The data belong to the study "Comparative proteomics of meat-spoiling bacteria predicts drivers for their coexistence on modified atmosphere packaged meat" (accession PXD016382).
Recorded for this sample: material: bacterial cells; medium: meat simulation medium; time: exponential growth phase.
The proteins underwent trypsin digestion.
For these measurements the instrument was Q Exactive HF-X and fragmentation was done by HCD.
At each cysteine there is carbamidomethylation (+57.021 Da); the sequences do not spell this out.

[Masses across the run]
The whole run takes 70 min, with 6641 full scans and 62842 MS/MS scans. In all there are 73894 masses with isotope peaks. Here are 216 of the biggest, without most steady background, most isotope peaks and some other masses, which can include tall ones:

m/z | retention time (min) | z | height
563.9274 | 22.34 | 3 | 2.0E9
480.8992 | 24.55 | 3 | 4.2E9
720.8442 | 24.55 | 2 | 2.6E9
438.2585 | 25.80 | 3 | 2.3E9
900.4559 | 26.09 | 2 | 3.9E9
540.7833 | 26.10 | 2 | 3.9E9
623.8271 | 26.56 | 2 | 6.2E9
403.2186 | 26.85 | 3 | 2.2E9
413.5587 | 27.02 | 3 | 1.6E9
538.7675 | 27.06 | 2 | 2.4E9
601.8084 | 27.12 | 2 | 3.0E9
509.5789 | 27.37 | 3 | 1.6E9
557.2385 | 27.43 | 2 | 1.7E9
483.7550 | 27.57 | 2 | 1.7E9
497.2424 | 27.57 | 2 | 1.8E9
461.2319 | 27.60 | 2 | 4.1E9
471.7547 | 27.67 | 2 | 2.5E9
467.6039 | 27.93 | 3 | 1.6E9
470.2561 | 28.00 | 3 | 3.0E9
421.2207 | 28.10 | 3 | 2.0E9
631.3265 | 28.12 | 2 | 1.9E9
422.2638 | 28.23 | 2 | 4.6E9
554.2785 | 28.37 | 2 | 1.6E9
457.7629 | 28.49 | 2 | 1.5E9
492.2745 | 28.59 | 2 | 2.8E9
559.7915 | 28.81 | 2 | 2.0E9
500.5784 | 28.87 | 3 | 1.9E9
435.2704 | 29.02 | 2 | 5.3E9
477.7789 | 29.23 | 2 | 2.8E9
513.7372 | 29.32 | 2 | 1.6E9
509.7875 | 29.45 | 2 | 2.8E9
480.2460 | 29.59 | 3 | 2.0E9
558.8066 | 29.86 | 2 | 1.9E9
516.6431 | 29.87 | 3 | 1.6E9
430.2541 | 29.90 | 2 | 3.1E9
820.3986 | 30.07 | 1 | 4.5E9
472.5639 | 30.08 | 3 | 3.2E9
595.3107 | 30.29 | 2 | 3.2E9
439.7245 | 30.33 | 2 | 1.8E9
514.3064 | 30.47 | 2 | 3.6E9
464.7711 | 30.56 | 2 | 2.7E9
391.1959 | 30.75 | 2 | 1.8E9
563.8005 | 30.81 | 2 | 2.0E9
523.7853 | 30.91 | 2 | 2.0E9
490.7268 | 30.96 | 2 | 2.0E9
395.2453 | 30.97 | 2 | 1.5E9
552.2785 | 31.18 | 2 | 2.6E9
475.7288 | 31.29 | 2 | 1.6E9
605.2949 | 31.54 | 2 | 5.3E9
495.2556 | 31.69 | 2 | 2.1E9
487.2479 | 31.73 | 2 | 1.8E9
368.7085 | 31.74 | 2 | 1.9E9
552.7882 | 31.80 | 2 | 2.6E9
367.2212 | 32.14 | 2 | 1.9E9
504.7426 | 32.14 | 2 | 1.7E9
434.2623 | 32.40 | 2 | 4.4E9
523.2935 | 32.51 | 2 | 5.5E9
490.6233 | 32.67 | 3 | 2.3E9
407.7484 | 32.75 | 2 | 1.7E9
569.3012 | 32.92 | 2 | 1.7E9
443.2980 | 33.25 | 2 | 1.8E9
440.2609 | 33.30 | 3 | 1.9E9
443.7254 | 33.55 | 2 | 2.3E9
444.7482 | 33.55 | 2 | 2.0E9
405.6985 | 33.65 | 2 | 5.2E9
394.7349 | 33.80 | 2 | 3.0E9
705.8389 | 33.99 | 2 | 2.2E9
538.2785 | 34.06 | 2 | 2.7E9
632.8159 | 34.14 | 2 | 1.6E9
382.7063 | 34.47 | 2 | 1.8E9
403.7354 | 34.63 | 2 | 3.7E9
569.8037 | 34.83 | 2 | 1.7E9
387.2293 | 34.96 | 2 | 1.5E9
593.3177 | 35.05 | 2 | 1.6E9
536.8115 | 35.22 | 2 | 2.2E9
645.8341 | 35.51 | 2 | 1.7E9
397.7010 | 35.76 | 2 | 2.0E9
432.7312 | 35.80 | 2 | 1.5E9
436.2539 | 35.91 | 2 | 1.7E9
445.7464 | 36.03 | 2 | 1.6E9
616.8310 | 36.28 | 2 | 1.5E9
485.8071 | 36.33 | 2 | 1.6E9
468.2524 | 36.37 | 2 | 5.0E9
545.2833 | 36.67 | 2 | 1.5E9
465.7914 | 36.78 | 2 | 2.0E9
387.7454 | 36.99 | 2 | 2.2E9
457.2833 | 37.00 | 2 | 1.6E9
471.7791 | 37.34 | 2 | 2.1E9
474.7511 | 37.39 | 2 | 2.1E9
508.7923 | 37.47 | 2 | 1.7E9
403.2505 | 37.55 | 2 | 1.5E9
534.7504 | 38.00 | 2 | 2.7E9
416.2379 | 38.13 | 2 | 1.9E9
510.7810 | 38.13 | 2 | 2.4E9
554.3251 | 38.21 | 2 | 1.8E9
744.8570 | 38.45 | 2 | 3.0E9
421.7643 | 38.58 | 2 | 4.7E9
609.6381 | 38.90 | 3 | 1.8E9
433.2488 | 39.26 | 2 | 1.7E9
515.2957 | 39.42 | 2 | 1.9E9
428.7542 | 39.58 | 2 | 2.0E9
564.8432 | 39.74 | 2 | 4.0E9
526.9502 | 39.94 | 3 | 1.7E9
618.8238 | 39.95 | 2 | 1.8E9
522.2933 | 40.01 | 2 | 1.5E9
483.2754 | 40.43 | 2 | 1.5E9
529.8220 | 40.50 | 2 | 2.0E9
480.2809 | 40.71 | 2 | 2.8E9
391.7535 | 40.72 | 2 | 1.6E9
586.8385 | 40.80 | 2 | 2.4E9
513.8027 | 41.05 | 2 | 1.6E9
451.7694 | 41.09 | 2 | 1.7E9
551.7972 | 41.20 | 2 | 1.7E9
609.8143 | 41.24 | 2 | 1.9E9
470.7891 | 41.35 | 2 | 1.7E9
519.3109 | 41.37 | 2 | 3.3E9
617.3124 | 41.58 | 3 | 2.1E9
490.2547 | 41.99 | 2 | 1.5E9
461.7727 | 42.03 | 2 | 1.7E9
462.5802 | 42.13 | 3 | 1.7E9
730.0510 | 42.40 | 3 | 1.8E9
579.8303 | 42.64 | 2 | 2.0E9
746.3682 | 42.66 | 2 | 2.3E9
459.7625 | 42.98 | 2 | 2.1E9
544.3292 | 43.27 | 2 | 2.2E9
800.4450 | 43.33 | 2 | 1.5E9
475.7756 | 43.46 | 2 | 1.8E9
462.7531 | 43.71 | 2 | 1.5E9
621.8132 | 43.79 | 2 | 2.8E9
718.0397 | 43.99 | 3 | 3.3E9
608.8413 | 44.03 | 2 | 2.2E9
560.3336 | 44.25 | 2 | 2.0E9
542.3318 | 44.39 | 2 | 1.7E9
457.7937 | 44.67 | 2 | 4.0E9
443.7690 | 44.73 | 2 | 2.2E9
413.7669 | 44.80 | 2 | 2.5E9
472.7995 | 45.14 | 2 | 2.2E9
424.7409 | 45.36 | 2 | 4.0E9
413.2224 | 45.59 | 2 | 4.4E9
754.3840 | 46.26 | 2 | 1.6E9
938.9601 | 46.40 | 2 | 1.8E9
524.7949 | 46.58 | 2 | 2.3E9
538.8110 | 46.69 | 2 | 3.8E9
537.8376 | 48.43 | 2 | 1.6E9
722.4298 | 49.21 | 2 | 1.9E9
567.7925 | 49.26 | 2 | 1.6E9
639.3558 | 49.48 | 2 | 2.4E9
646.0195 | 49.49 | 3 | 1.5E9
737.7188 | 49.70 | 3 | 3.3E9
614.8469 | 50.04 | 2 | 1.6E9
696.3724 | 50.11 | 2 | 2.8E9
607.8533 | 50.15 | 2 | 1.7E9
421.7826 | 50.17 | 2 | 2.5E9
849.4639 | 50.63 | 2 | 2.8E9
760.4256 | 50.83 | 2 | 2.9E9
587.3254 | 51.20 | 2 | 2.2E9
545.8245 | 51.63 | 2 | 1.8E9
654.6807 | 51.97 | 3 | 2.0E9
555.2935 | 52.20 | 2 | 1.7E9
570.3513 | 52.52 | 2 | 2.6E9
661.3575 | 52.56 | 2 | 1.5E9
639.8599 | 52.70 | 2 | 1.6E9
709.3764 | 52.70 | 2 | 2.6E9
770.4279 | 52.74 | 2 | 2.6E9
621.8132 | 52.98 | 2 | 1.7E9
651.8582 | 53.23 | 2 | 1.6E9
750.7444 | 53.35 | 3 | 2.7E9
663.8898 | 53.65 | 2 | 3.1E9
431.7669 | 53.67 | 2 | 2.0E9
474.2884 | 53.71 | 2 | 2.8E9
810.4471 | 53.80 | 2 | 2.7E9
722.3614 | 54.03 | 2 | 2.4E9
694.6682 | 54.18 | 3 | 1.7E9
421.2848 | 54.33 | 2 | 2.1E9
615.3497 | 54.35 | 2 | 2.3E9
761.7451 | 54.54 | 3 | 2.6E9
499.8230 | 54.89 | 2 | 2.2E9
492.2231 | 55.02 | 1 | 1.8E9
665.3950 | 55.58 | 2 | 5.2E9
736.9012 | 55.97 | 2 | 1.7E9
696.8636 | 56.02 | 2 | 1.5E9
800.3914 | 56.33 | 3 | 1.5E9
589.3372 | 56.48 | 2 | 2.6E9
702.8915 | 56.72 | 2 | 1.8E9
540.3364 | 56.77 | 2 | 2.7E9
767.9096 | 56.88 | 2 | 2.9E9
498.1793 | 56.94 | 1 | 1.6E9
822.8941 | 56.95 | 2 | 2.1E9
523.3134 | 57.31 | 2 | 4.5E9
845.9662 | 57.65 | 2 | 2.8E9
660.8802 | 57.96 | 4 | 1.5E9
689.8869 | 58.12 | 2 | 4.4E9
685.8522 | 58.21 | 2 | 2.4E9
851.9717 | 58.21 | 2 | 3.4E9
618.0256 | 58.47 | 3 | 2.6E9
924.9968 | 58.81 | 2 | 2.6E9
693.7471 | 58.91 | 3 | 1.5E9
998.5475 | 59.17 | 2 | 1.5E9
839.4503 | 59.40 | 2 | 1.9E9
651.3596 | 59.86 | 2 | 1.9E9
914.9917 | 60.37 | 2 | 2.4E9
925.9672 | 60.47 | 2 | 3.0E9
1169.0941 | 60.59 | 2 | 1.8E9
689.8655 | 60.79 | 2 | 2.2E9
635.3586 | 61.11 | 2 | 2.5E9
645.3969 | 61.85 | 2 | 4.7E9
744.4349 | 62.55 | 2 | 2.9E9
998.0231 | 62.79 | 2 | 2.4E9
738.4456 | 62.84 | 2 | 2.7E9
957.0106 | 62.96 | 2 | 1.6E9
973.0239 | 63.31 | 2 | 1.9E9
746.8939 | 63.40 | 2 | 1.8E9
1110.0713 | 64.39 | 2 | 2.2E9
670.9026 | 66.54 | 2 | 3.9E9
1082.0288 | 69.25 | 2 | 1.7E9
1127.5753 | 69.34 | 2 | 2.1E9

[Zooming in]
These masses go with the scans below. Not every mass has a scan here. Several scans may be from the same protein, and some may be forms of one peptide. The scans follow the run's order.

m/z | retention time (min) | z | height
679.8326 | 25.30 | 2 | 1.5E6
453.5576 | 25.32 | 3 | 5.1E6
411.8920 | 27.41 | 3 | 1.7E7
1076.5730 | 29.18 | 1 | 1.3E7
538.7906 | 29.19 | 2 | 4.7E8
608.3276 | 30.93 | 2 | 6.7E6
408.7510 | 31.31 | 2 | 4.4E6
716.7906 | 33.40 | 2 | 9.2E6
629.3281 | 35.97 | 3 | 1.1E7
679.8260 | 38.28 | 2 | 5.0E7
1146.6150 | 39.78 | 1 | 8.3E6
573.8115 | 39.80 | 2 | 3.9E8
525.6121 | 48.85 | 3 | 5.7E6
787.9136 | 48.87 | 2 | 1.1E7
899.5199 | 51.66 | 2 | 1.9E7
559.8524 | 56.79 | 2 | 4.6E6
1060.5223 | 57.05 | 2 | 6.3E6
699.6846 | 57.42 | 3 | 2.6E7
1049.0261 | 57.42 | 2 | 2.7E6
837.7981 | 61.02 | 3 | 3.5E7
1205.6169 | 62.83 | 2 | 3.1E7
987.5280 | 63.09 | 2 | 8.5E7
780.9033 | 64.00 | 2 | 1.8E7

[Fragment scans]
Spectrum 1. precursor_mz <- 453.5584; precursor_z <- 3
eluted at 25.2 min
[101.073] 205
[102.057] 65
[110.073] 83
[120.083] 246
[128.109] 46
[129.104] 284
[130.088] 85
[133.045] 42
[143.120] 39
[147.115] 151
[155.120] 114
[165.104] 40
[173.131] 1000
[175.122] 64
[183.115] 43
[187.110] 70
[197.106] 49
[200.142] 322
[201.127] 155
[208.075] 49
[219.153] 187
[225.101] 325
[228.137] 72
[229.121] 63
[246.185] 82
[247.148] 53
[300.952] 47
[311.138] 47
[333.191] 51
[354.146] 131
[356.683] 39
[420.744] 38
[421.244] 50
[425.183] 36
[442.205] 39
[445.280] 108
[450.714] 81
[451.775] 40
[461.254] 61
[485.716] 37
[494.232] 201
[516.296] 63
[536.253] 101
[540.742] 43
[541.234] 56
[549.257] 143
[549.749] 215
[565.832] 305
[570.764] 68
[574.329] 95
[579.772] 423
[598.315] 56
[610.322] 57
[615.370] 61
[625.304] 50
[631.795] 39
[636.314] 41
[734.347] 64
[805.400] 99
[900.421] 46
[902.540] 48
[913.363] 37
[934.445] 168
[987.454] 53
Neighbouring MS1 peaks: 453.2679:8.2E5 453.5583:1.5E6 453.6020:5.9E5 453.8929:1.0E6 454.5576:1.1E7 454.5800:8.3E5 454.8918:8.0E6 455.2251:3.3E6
Peptide matches:
  SISHEACEAQVK, 0.99
From: M20/M25/M40 family metallo-hydrolase (RAK27_08120, A0AAW9K5U7)
Peak assignments:
173.131,a2
579.772,y10^2
129.104,y1-H2O
101.073,immonium Q
934.445,y8
201.127,b2
147.115,y1
354.146,internal SHE
445.280,y4
536.253,y9^2
805.400,y7
574.329,y5
130.088,y1-NH3
110.073,immonium H
246.185,y2
570.764,y10-H2O^2
102.057,immonium E
625.304,b6
183.115,b2-H2O
133.045,immonium C(cam)
636.314,y11^2
425.183,internal SHEA
Another precursor seems to contribute: VFQSGMNHQASR, 3+, precursor 454.56. Ions: y1 175.122, b2 247.148, y3 333.191, y4 461.254, y5 598.315, y8 900.421, y9 987.454

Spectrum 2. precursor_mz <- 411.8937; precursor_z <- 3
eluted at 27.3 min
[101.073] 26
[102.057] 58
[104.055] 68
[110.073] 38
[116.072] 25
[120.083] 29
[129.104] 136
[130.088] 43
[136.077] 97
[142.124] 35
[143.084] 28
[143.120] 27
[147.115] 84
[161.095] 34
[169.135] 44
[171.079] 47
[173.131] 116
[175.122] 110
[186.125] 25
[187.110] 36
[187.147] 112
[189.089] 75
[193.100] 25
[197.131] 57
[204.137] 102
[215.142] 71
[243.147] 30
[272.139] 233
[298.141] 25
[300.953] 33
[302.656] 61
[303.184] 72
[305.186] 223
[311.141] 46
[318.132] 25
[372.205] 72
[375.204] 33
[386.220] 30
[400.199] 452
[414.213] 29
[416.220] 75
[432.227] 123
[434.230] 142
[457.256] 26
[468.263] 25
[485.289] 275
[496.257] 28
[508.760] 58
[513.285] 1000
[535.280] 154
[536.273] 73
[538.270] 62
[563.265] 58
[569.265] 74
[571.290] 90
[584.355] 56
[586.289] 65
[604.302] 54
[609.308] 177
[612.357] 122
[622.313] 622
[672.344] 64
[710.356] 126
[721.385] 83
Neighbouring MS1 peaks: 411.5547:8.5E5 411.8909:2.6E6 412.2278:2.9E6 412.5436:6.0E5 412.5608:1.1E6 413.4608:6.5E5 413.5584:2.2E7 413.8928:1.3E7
Peptide matches:
  RN[+0.9840]GALVSTETGK, 0.99
From: Large ribosomal subunit assembly factor BipA (typA, A0AAW9JUU0)
Peak assignments:
513.285,b5
622.313,y6
400.199,b4
485.289,a5
272.139,b2
305.186,y3
535.280,y5
434.230,y4
129.104,y1-H2O
612.357,b6
204.137,y2
147.115,y1
721.385,y7
189.089,internal ST
416.220,y4-H2O
372.205,a4
302.656,y6-H2O^2
102.057,immonium E
584.355,a6
604.302,y6-H2O
171.079,internal ST-H2O
130.088,y1-NH3
187.110,y2-NH3
161.095,internal ST-CO
496.257,b5-NH3
318.132,internal STE
186.125,y2-H2O

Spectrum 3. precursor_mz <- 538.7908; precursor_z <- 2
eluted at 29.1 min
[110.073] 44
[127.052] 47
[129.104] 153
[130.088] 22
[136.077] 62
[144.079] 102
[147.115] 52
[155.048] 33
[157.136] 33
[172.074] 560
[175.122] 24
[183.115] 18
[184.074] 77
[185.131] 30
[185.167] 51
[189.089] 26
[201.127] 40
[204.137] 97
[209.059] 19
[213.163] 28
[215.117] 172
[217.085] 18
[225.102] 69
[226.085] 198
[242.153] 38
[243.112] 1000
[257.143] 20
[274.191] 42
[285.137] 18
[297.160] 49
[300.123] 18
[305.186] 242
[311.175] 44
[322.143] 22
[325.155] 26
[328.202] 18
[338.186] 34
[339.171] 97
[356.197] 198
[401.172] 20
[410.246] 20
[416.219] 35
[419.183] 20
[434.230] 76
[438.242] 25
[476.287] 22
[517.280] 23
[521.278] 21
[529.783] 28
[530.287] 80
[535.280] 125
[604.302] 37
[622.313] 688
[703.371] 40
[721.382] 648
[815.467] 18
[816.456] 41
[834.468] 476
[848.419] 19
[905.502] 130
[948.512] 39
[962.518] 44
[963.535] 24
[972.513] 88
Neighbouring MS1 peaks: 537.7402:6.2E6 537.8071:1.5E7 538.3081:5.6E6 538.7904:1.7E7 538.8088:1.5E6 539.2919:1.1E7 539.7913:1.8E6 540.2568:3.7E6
Against scan 2, this peptide measures about 157.09 Da lighter. The peaks in common include that scan's y1, y2, y3, y4, y5, y6 and y7. Moved by the same mass: scan 2's b4 to 243.112 (b3 here), b5 to 356.197 (b4 here).
Peptide matches:
  NGALVSTETGK, 0.99
From: Large ribosomal subunit assembly factor BipA (typA, A0AAW9JUU0)
Peak assignments:
243.112,b3
622.313,y6
721.382,y7
172.074,b2
834.468,y8
305.186,y3
226.085,b3-NH3
356.197,b4
215.117,a3
129.104,y1-H2O
905.502,y9
535.280,y5
144.079,a2
204.137,y2
339.171,b4-NH3
434.230,y4
225.102,b3-H2O
147.115,y1
185.167,internal LV-CO
816.456,y8-H2O
703.371,y7-H2O
242.153,internal GAL
604.302,y6-H2O
416.219,y4-H2O
338.186,b4-H2O
157.136,internal AL-CO
155.048,b2-NH3
185.131,internal AL
529.783,prec-H2O^2
213.163,internal LV
189.089,internal ST
438.242,b5-NH3
130.088,y1-NH3
419.183,internal STET
328.202,a4

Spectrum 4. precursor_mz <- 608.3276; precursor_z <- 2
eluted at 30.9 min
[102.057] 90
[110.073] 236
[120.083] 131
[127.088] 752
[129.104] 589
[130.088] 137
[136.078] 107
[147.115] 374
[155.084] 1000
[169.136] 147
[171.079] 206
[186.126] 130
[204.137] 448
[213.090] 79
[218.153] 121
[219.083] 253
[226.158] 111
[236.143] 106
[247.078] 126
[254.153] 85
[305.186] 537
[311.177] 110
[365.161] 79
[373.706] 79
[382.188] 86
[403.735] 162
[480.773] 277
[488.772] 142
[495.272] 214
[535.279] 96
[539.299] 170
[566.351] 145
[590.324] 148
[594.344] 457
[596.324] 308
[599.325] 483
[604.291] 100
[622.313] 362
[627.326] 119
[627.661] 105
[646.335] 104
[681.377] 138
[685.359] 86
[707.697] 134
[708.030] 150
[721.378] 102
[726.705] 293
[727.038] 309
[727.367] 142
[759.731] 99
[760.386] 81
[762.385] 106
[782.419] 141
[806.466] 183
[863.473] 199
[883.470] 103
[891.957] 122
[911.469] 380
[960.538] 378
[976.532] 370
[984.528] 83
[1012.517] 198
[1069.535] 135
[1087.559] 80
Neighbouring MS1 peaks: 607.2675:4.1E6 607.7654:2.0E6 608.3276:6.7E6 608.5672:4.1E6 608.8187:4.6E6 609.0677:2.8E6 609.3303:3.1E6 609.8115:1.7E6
Against scan 2, the neutral mass is about 18.02 Da lighter. The peaks in common include that scan's y1, y2, y3, y5, y6 and y7. Shifted by that mass: scan 2's b4 to 382.188, b5 to 495.272, b6 to 594.344.
Peptide matches:
  RN[-17.0265]GALVSTETGK, 0.70
From: Large ribosomal subunit assembly factor BipA (typA, A0AAW9JUU0), if the peptide is right
Peak assignments:
129.104,y1-H2O
305.186,y3
599.325,prec-H2O^2
594.344,b6
204.137,y2
911.469,b9
147.115,y1
622.313,y6
495.272,b5
1012.517,b10
566.351,a6
782.419,b8
681.377,b7
130.088,y1-NH3
1069.535,b11
186.126,y2-H2O
883.470,a9
721.378,y7
535.279,y5
102.057,immonium E
382.188,b4
984.528,a10
365.161,b4-NH3

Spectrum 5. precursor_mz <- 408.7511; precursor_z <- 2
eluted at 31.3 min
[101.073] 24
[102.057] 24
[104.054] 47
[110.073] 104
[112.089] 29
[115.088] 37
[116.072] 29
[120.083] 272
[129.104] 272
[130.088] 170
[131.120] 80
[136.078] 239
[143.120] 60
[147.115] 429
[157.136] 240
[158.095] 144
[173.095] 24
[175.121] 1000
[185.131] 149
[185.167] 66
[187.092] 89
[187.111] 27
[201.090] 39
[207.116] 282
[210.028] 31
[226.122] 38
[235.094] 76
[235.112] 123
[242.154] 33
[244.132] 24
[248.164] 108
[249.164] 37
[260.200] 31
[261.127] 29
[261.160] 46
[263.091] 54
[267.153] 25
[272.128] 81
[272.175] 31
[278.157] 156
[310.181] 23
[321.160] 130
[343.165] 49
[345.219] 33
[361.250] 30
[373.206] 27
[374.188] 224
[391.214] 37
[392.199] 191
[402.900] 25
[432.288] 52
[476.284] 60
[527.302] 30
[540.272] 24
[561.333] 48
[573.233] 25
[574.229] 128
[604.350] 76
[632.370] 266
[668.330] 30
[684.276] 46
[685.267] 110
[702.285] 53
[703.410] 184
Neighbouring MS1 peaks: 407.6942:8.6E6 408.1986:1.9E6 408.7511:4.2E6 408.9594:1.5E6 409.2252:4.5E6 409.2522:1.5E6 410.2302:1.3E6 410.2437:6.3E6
Peptide matches:
  LAAEAITK, 0.99
From: M20/M25/M40 family metallo-hydrolase (RAK27_08120, A0AAW9K5U7)
Peak assignments:
147.115,y1
129.104,y1-H2O
632.370,y6
157.136,a2
703.410,y7
130.088,y1-NH3
185.131,b2
248.164,y2
272.128,internal AAE
432.288,y4
343.165,internal AAEA
561.333,y5
361.250,y3
102.057,immonium E

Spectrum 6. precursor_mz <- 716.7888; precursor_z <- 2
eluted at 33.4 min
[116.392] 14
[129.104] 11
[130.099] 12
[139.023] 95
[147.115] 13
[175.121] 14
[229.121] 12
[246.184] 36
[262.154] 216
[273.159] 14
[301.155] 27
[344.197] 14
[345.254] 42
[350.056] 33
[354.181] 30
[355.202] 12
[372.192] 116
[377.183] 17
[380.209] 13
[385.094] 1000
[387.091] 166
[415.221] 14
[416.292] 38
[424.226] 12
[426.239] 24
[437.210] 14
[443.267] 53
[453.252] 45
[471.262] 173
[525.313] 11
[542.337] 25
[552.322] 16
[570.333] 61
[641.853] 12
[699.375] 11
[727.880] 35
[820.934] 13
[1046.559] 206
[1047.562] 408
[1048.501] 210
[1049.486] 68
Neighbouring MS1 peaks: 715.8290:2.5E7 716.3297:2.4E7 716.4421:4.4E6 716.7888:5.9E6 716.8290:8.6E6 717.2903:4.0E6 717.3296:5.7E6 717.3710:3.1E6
Peptide matches: no confident match

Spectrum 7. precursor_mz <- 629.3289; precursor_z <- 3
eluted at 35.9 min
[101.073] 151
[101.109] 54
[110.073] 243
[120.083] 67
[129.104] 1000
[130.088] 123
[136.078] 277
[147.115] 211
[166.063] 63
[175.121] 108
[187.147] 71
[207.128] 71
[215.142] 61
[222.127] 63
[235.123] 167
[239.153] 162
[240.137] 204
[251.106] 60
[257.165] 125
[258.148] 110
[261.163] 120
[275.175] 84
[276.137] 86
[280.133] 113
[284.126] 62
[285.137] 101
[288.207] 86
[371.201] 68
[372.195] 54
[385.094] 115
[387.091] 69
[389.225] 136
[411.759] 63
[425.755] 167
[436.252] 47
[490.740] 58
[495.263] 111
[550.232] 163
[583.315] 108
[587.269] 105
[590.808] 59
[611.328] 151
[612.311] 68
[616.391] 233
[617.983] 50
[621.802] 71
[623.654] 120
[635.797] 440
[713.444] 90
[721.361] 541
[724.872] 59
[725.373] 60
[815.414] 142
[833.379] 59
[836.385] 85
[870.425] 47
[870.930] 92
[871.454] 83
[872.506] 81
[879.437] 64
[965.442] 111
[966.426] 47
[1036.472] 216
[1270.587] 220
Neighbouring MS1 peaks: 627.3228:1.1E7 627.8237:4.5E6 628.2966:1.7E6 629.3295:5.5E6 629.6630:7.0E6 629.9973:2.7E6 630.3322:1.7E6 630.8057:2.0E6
Peptide matches:
  KQFLVPHAEDPEGYQK, 0.99
From: Ethanolamine ammonia-lyase small subunit (eutC, A0AAW9JZT4)
Peak assignments:
129.104,y1-H2O
721.361,y6
635.797,y11^2
136.078,immonium Y
110.073,immonium H
616.391,b5
1270.587,y11
1036.472,y9
147.115,y1
240.137,b2-NH3
425.755,b7^2
235.123,internal PH
550.232,internal PHAED
239.153,b2-H2O
101.073,immonium Q
815.414,y14^2
389.225,internal QFL
257.165,b2
130.088,y1-NH3
623.654,prec-NH3^3
261.163,internal FL
495.263,y4
965.442,y8
258.148,y2-NH3
583.315,b10^2
587.269,y10^2
870.930,y15-NH3^2
713.444,b6
276.137,internal QF
836.385,y7
275.175,y2
207.128,internal PH-CO
120.083,immonium F
879.437,y15^2
284.126,internal PEG
725.373,b13^2+i
724.872,b13^2
101.109,a1

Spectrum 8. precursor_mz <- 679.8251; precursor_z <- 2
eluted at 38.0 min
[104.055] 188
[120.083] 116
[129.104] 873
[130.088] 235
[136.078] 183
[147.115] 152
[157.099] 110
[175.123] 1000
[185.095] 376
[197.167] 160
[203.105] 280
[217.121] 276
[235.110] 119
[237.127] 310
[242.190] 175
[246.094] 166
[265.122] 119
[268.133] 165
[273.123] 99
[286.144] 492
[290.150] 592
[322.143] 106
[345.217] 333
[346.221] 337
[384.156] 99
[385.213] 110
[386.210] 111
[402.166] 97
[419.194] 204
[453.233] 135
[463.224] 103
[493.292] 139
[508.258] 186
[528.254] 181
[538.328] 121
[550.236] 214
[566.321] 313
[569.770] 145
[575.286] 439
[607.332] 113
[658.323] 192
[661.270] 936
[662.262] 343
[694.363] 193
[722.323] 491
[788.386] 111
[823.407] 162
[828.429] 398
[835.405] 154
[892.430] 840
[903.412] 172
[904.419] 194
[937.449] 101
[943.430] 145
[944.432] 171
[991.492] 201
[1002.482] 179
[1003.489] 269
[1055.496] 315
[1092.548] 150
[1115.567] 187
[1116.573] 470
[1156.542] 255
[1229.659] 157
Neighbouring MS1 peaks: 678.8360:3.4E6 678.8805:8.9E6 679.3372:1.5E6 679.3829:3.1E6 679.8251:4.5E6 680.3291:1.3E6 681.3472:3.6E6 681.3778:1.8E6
Peptide matches:
  TTTYGIM[+15.9949]GVEDR, 0.99
From: Large ribosomal subunit assembly factor BipA (typA, A0AAW9JUU0)
Peak assignments:
175.123,y1
892.430,y8
290.150,y2
286.144,b3-H2O
722.323,y6
575.286,y5
828.429,y8-CH4SO
185.095,b2-H2O
1055.496,y9
203.105,b2
1156.542,y10
419.194,y3
991.492,y9-CH4SO
658.323,y6-CH4SO
104.055,immonium M
136.078,immonium Y
528.254,y9^2
835.405,y7
1092.548,y10-CH4SO
569.770,y10-H2O^2
322.143,internal TYG
273.123,y2-NH3
402.166,y3-NH3

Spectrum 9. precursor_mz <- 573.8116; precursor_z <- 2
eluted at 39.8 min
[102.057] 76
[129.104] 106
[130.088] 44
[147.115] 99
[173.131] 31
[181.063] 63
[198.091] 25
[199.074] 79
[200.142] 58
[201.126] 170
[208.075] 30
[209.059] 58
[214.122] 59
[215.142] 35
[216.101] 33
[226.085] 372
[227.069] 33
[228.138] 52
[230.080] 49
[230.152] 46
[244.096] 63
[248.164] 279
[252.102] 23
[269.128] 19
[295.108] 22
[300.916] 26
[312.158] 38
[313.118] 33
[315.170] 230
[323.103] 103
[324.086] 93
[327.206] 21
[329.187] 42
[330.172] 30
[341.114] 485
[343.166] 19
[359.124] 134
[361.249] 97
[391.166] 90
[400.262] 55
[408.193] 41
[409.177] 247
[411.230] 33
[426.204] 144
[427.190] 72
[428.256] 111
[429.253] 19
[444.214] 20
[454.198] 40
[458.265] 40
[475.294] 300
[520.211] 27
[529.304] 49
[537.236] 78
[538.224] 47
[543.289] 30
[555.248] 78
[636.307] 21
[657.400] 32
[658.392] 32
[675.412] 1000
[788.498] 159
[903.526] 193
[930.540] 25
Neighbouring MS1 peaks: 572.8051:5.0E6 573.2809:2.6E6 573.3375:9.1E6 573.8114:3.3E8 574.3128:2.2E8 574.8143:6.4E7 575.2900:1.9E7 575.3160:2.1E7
Peptide matches:
  ENDITVNITK, 0.99
From: Large ribosomal subunit assembly factor BipA (typA, A0AAW9JUU0)
Peak assignments:
675.412,y6
341.114,b3-H2O
226.085,b2-H2O
475.294,y4
248.164,y2
315.170,internal TVN
903.526,y8
201.126,internal TV
788.498,y7
359.124,b3
428.256,internal ITVN
129.104,y1-H2O
147.115,y1
361.249,y3
555.248,b5-H2O
102.057,a1
244.096,b2
214.122,internal VN
200.142,internal NI-CO
228.138,internal NI
230.080,internal ND
230.152,y2-H2O
130.088,y1-NH3
329.187,internal NIT
454.198,b4-H2O
458.265,y4-NH3
312.158,internal DIT-H2O
215.142,internal IT
227.069,b2-NH3
216.101,a2
658.392,y6-NH3
657.400,y6-H2O
173.131,internal TV-CO
330.172,internal DIT
327.206,internal VNI
444.214,internal NDIT
343.166,internal NDI

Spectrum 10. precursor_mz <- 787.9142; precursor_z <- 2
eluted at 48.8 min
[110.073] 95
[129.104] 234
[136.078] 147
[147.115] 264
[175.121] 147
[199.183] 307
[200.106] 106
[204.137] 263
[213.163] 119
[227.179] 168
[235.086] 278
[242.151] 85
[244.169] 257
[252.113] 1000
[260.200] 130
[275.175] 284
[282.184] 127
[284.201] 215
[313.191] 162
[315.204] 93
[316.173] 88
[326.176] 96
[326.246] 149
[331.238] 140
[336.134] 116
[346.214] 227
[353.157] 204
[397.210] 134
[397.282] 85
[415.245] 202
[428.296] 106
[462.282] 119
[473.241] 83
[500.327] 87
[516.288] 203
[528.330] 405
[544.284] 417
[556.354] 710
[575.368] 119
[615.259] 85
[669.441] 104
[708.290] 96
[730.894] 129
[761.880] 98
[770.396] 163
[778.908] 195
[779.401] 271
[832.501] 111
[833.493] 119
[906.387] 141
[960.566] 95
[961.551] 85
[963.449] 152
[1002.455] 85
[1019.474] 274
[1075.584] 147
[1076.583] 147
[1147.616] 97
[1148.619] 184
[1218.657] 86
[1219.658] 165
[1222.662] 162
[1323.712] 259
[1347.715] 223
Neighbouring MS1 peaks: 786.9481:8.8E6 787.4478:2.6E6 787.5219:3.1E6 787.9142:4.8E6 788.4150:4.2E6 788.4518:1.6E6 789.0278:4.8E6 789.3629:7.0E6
Peptide matches:
  NHTFDQYLPLAAGK, 0.99
From: Large ribosomal subunit assembly factor BipA (typA, A0AAW9JUU0)
Peak assignments:
252.113,b2
556.354,y6
275.175,y3
235.086,b2-NH3
1019.474,b8
779.401,prec-NH3^2
147.115,y1
204.137,y2
1323.712,y12
129.104,y1-H2O
346.214,y4
353.157,b3
778.908,prec-H2O^2
1222.662,y11
313.191,internal LAAG
1076.583,y10+i
136.078,immonium Y
1075.584,y10
906.387,b7
730.894,y13^2
282.184,internal PLA
336.134,b3-NH3
832.501,y8
200.106,internal AAG
669.441,y7
960.566,y9
110.073,immonium H
1002.455,b8-NH3
615.259,b5

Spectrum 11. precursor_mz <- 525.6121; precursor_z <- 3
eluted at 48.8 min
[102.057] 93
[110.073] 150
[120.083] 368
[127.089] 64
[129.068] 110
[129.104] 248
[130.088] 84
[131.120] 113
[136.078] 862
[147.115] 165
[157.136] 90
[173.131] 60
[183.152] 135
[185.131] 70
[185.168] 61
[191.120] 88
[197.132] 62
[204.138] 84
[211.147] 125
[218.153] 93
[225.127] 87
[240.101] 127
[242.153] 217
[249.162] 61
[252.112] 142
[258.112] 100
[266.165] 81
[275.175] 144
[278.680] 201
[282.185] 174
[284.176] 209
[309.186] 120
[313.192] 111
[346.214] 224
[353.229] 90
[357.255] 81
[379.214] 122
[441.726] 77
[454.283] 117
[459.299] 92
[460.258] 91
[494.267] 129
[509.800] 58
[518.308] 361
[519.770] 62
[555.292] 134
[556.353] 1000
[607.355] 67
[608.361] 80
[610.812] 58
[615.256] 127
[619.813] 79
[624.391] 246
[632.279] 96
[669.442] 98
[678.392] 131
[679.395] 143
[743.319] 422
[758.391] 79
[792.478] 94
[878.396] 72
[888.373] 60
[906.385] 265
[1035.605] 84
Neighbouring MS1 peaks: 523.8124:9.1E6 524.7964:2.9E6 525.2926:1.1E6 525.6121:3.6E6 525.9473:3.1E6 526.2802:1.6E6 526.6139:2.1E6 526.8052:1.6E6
The same neutral mass as scan 10, in a different charge state and at about the same time. Shared peaks include scan 10's b5, b7, y1, y2, y3, y4, y6 and y7.
Peptide matches:
  NHTFDQYLPLAAGK, 0.99
From: Large ribosomal subunit assembly factor BipA (typA, A0AAW9JUU0)
Peak assignments:
556.353,y6
136.078,immonium Y
743.319,b6
120.083,immonium F
906.385,b7
129.104,y1-H2O
346.214,y4
278.680,y6^2
282.185,internal PLA
147.115,y1
110.073,immonium H
275.175,y3
252.112,b2
183.152,internal LP-CO
615.256,b5
211.147,internal LP
313.192,internal LAAG
129.068,internal AG
669.442,y7
459.299,y5
157.136,internal LA-CO
204.138,y2
130.088,y1-NH3
878.396,a7
185.131,internal LA
888.373,b7-H2O

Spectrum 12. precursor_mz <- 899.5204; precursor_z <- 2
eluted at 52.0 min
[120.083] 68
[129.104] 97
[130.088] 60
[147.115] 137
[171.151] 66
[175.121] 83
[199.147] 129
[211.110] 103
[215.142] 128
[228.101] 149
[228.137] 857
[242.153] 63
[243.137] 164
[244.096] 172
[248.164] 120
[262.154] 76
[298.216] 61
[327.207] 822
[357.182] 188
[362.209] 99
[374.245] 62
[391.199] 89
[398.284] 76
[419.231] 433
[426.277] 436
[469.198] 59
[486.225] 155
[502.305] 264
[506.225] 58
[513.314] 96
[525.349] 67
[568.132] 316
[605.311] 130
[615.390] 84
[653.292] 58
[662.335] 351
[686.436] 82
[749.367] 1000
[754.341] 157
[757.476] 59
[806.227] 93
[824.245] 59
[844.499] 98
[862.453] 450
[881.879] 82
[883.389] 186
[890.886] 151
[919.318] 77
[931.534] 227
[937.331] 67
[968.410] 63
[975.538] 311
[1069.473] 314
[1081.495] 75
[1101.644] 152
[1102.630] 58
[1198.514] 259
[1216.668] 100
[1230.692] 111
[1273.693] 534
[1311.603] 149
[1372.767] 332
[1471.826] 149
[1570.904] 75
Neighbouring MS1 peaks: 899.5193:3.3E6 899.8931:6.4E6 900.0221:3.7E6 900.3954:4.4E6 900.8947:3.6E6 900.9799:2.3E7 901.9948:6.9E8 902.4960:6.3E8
Peptide matches:
  VQVVVGDGLSSAAIGANIK, 0.99
From: Ethanolamine ammonia-lyase small subunit (eutC, A0AAW9JZT4)
Peak assignments:
228.137,b2
327.207,b3
1273.693,y14
426.277,b4
1372.767,y15
502.305,y5
931.534,y10
1101.644,y12
1471.826,y16
147.115,y1
211.110,b2-NH3
1216.668,y13
844.499,y9
129.104,y1-H2O
615.390,y6
686.436,y7
398.284,a4
1570.904,y17
525.349,b5
242.153,internal AIG
374.245,y3
298.216,internal VVV
130.088,y1-NH3
Another precursor seems to contribute: LENELEWETFDESR, 2+, precursor 898.92. Ions: y1 175.121, b2 243.137, y2 262.154, b3 357.182, y3 391.199, b4 486.225, y4 506.225, y7 883.389, y8 1069.473, y9 1198.514, y10 1311.603

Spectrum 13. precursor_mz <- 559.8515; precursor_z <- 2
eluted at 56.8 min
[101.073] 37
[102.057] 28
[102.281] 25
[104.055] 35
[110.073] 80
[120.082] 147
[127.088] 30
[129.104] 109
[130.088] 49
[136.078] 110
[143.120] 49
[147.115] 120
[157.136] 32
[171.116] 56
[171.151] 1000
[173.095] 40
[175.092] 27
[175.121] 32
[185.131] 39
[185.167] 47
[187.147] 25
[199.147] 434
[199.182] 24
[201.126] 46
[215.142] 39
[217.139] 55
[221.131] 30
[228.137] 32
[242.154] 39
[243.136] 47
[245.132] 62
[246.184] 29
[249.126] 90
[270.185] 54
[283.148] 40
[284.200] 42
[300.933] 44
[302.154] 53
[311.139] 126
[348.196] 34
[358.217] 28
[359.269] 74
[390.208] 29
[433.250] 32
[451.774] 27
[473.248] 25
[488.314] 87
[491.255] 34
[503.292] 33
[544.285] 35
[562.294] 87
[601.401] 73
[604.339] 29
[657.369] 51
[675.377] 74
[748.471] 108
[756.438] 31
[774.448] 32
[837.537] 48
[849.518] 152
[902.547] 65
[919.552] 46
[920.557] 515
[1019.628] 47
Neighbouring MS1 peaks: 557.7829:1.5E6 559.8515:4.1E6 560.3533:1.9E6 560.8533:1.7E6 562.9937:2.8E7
Peptide matches:
  VVATFIELVK, 0.99
From: M20/M25/M40 family metallo-hydrolase (RAK27_08120, A0AAW9K5U7)
Peak assignments:
171.151,a2
920.557,y8
199.147,b2
849.518,y7
120.082,immonium F
147.115,y1
129.104,y1-H2O
748.471,y6
249.126,internal TF
488.314,y4
359.269,y3
601.401,y5
902.547,y8-H2O
171.116,internal VA
270.185,b3
130.088,y1-NH3
143.120,internal VA-CO
1019.628,y9
243.136,internal IE
173.095,internal AT
215.142,internal IE-CO
491.255,internal TFIE
503.292,internal FIEL
433.250,internal ATFI
221.131,internal TF-CO
246.184,y2
390.208,internal FIE
102.057,immonium E
451.774,y8-H2O^2

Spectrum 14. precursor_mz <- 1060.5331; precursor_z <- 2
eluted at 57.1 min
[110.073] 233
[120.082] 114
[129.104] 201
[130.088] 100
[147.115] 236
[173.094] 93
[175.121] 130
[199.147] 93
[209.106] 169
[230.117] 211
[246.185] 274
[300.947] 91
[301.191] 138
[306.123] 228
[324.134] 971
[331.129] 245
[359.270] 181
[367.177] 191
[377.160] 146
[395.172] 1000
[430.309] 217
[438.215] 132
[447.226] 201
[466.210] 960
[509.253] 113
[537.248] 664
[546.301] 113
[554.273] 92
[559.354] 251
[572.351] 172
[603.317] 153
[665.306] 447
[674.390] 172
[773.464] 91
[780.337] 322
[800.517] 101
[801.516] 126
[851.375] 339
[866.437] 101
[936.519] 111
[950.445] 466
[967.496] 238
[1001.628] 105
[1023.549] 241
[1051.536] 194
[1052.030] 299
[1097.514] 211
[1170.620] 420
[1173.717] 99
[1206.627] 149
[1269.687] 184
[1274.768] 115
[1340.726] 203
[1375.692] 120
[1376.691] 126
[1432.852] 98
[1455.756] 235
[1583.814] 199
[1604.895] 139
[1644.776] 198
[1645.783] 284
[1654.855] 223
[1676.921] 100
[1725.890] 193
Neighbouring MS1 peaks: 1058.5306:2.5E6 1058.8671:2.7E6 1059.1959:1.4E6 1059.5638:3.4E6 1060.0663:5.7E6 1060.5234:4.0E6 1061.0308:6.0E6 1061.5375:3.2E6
Peptide matches:
  ADHAAAQDAVFSYVDEALVK, 0.99
From: Ethanolamine ammonia-lyase small subunit (eutC, A0AAW9JZT4)
Peak assignments:
395.172,b4
324.134,b3
466.210,b5
537.248,b6
950.445,b10
665.306,b7
1170.620,y10
851.375,b9
780.337,b8
1052.030,prec-H2O^2+i
246.185,y2
559.354,y5
1023.549,y9
967.496,y18^2
147.115,y1
1455.756,y13
110.073,immonium H
306.123,b3-H2O
1654.855,y15
430.309,y4
1097.514,b11
1340.726,y12
129.104,y1-H2O
1583.814,y14
1051.536,prec-H2O^2
1725.890,y16
367.177,a4
1269.687,y11
359.270,y3
209.106,internal HA
377.160,b4-H2O
438.215,a5
120.082,immonium F
509.253,a6
936.519,y8
130.088,y1-NH3

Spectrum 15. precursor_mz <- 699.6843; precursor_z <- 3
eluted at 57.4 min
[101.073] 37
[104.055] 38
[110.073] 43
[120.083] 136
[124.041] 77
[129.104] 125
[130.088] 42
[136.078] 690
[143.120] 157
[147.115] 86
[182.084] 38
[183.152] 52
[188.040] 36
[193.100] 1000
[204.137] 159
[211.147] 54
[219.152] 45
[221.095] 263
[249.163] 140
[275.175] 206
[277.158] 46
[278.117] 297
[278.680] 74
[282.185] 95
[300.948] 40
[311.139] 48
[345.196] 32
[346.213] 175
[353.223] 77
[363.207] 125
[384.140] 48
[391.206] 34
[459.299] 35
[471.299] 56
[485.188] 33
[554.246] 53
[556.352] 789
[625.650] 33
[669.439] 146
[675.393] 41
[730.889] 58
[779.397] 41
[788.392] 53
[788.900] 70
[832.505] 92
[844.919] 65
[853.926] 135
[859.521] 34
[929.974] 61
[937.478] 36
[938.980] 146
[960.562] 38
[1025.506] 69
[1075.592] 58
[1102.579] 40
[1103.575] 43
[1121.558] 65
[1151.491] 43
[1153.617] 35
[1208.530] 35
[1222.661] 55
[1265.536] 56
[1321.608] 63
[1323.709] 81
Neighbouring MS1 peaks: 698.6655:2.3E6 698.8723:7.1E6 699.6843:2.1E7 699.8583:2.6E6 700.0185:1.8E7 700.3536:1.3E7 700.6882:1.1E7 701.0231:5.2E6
Against scan 11, this peptide measures about 522.22 Da heavier. The peaks in common include that scan's y1, y2, y3, y4, y5, y6, y6^2 and y7. Moved by the same mass: that scan's b6 to 1265.536 (b11 here).
Peptide matches:
  GYGIMN[+0.9840]HTFDQYLPLAAGK, 0.98
From: Large ribosomal subunit assembly factor BipA (typA, A0AAW9JUU0)
Peak assignments:
193.100,a2
556.352,y6
136.078,immonium Y
278.117,b3
221.095,b2
275.175,y3
346.213,y4
204.137,y2
938.980,y17^2
669.439,y7
249.163,internal YL-CO
120.083,immonium F
853.926,y15^2
363.207,a4
129.104,y1-H2O
282.185,internal PLA
832.505,y8
147.115,y1
1323.709,y12
353.223,internal PLAA
278.680,y6^2
844.919,y15-H2O^2
929.974,y17-H2O^2
730.889,y13^2
1075.592,y10
1265.536,b11
1222.661,y11
211.147,internal LP
183.152,internal LP-CO
384.140,internal MN[+0.9840]H
277.158,internal YL
110.073,immonium H
130.088,y1-NH3
779.397,y14-H2O^2
960.562,y9
104.055,immonium M
101.073,immonium Q
459.299,y5
391.206,b4
485.188,internal MN[+0.9840]HT

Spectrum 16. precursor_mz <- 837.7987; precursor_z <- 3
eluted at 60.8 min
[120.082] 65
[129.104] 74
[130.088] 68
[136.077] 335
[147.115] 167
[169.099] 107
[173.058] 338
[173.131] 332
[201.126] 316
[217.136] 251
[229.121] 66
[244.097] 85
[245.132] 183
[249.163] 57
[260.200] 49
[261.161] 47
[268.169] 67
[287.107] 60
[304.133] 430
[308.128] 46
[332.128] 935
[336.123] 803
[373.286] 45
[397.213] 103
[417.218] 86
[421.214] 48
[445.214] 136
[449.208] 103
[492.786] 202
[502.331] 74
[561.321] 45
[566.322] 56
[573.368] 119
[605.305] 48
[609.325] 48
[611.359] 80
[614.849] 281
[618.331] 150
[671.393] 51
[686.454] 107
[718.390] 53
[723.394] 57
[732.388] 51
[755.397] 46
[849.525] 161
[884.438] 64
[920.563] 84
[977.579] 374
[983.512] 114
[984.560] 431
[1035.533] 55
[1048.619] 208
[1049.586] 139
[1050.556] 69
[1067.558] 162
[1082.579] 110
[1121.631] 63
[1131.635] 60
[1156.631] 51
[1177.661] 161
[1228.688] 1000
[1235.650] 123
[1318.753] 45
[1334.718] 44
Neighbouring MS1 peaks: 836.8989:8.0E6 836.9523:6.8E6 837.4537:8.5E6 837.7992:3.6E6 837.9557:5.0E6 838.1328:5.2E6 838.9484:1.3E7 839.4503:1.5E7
Peptide matches:
  TVISNIHSGGTPAVEAGAYIAELIK, 0.99
From: Ethanolamine ammonia-lyase small subunit (eutC, A0AAW9JZT4)
Peak assignments:
977.579,y9
136.077,immonium Y
173.131,a2
201.126,b2
1048.619,y10
147.115,y1
1067.558,b11
1177.661,y11
849.525,y7
618.331,b13^2
1235.650,b13
573.368,y5
686.454,y6
397.213,internal PAVE
920.563,y8
129.104,y1-H2O
502.331,y4
130.088,y1-NH3
268.169,internal PAV
732.388,b15^2
260.200,y2
609.325,b13-H2O^2
373.286,y3
1334.718,b14

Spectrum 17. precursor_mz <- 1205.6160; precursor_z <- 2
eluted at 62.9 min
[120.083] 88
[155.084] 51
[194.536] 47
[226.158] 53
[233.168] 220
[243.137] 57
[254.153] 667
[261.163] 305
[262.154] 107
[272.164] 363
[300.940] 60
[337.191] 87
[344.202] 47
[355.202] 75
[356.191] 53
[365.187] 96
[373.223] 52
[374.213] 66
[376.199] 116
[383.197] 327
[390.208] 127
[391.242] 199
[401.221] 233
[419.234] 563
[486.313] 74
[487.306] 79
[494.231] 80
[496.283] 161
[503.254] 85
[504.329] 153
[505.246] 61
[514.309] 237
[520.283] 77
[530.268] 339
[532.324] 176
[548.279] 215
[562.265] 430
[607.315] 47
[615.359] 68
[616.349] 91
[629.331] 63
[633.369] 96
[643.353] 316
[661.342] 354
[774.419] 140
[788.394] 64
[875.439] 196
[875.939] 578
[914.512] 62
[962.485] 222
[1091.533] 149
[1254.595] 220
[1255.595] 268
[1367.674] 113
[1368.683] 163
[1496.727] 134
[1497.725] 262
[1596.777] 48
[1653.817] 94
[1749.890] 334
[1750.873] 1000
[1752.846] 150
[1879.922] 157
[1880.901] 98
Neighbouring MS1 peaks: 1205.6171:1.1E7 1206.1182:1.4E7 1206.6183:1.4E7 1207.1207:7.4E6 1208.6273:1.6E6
Peptide matches:
  GTIFIEPGVEIYEGMIVGENSR, 0.99
From: Large ribosomal subunit assembly factor BipA (typA, A0AAW9JUU0)
Peak assignments:
254.153,b3-H2O
419.234,b4
562.265,y5
272.164,b3
661.342,y6
1749.890,b16
383.197,internal EPGV
643.353,b6-H2O
261.163,internal IF
1255.595,y11+i
514.309,b5-H2O
401.221,b4-H2O
962.485,y9
233.168,internal IF-CO
1254.595,y11
391.242,a4
875.439,y16^2
532.324,b5
1368.683,y12+i
496.283,internal PGVEI
1091.533,y10
774.419,y7
1496.727,y13
390.208,internal FIE
376.199,y3
1367.674,y12
262.154,y2
120.083,immonium F
914.512,b9
505.246,y4
243.137,internal IE
155.084,internal PG
344.202,internal MIV

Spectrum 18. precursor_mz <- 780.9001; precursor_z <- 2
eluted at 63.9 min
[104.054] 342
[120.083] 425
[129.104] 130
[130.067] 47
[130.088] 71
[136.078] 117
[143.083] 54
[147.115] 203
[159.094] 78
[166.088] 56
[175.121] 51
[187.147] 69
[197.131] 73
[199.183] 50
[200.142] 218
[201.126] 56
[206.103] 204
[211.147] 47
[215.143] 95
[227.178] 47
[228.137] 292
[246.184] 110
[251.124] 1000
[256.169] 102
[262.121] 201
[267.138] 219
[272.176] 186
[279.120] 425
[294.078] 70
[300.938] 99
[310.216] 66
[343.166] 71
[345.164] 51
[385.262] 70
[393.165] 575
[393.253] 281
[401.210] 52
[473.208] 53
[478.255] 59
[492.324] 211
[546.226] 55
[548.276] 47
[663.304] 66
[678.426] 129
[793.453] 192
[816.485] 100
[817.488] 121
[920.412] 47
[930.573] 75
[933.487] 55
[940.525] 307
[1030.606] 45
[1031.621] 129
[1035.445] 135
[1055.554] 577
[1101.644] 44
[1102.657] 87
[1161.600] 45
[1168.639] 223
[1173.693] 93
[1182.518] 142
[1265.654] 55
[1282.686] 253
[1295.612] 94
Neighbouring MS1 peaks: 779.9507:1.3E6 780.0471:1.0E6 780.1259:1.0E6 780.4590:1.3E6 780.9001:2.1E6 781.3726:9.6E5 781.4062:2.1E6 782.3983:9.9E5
Peptide matches:
  MFNLDFDSVVFVK, 0.99
From: Ethanolamine ammonia-lyase small subunit (eutC, A0AAW9JZT4)
Peak assignments:
251.124,a2
1055.554,y9
393.165,b3
279.120,b2
120.083,immonium F
104.054,immonium M
940.525,y8
228.137,internal NL
393.253,y3
1282.686,y11
1168.639,y10
200.142,internal NL-CO
492.324,y4
147.115,y1
262.121,internal FN
793.453,y7
129.104,y1-H2O
678.426,y6
246.184,y2
343.166,internal NLD
130.088,y1-NH3
1265.654,y11-NH3
401.210,internal DSVV

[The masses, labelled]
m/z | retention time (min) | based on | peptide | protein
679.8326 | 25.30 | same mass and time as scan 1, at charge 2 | SISHEACEAQVK | M20/M25/M40 family metallo-hydrolase (A0AAW9K5U7)
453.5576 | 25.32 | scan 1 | SISHEACEAQVK | M20/M25/M40 family metallo-hydrolase (A0AAW9K5U7)
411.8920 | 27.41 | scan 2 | RN[+0.9840]GALVSTETGK | typA
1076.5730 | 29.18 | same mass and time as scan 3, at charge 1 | NGALVSTETGK | typA
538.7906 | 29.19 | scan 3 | NGALVSTETGK | typA
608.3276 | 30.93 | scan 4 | RN[-17.0265]GALVSTETGK (uncertain) | typA, if the peptide is right
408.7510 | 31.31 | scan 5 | LAAEAITK | M20/M25/M40 family metallo-hydrolase (A0AAW9K5U7)
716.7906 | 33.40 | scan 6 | unlabelled | -
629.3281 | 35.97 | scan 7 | KQFLVPHAEDPEGYQK | eutC
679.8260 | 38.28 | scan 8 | TTTYGIM[+15.9949]GVEDR | typA
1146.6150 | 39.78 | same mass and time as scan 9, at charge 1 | ENDITVNITK | typA
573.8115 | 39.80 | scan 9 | ENDITVNITK | typA
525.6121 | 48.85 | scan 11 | NHTFDQYLPLAAGK | typA
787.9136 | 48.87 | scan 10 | NHTFDQYLPLAAGK | typA
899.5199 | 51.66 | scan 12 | VQVVVGDGLSSAAIGANIK | eutC
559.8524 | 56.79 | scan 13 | VVATFIELVK | M20/M25/M40 family metallo-hydrolase (A0AAW9K5U7)
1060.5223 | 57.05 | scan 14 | ADHAAAQDAVFSYVDEALVK | eutC
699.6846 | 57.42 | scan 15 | GYGIMN[+0.9840]HTFDQYLPLAAGK | typA
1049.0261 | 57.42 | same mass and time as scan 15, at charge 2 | GYGIMN[+0.9840]HTFDQYLPLAAGK | typA
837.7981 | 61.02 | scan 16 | TVISNIHSGGTPAVEAGAYIAELIK | eutC
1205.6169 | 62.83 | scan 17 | GTIFIEPGVEIYEGMIVGENSR | typA
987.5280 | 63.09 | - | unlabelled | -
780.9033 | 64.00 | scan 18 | MFNLDFDSVVFVK | eutC

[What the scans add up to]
- Scans 1, 5 and 13: 3 peptides of M20/M25/M40 family metallo-hydrolase (RAK27_08120, A0AAW9K5U7). These scans cover residues 6-15, 249-260 and 299-306 of its 371 residues.
- Scans 2, 3, 8, 9, 10, 11, 15 and 17: 7 peptides of Large ribosomal subunit assembly factor BipA (typA, A0AAW9JUU0). These scans cover residues 465-483 and 488-543 of its 613 residues. Scan 4 may belong here too.
- Scans 7, 12, 14, 16 and 18: 5 peptides of Ethanolamine ammonia-lyase small subunit (eutC, A0AAW9JZT4). These scans cover residues 61-76, 104-123, 168-186, 198-210 and 263-287 of its 303 residues.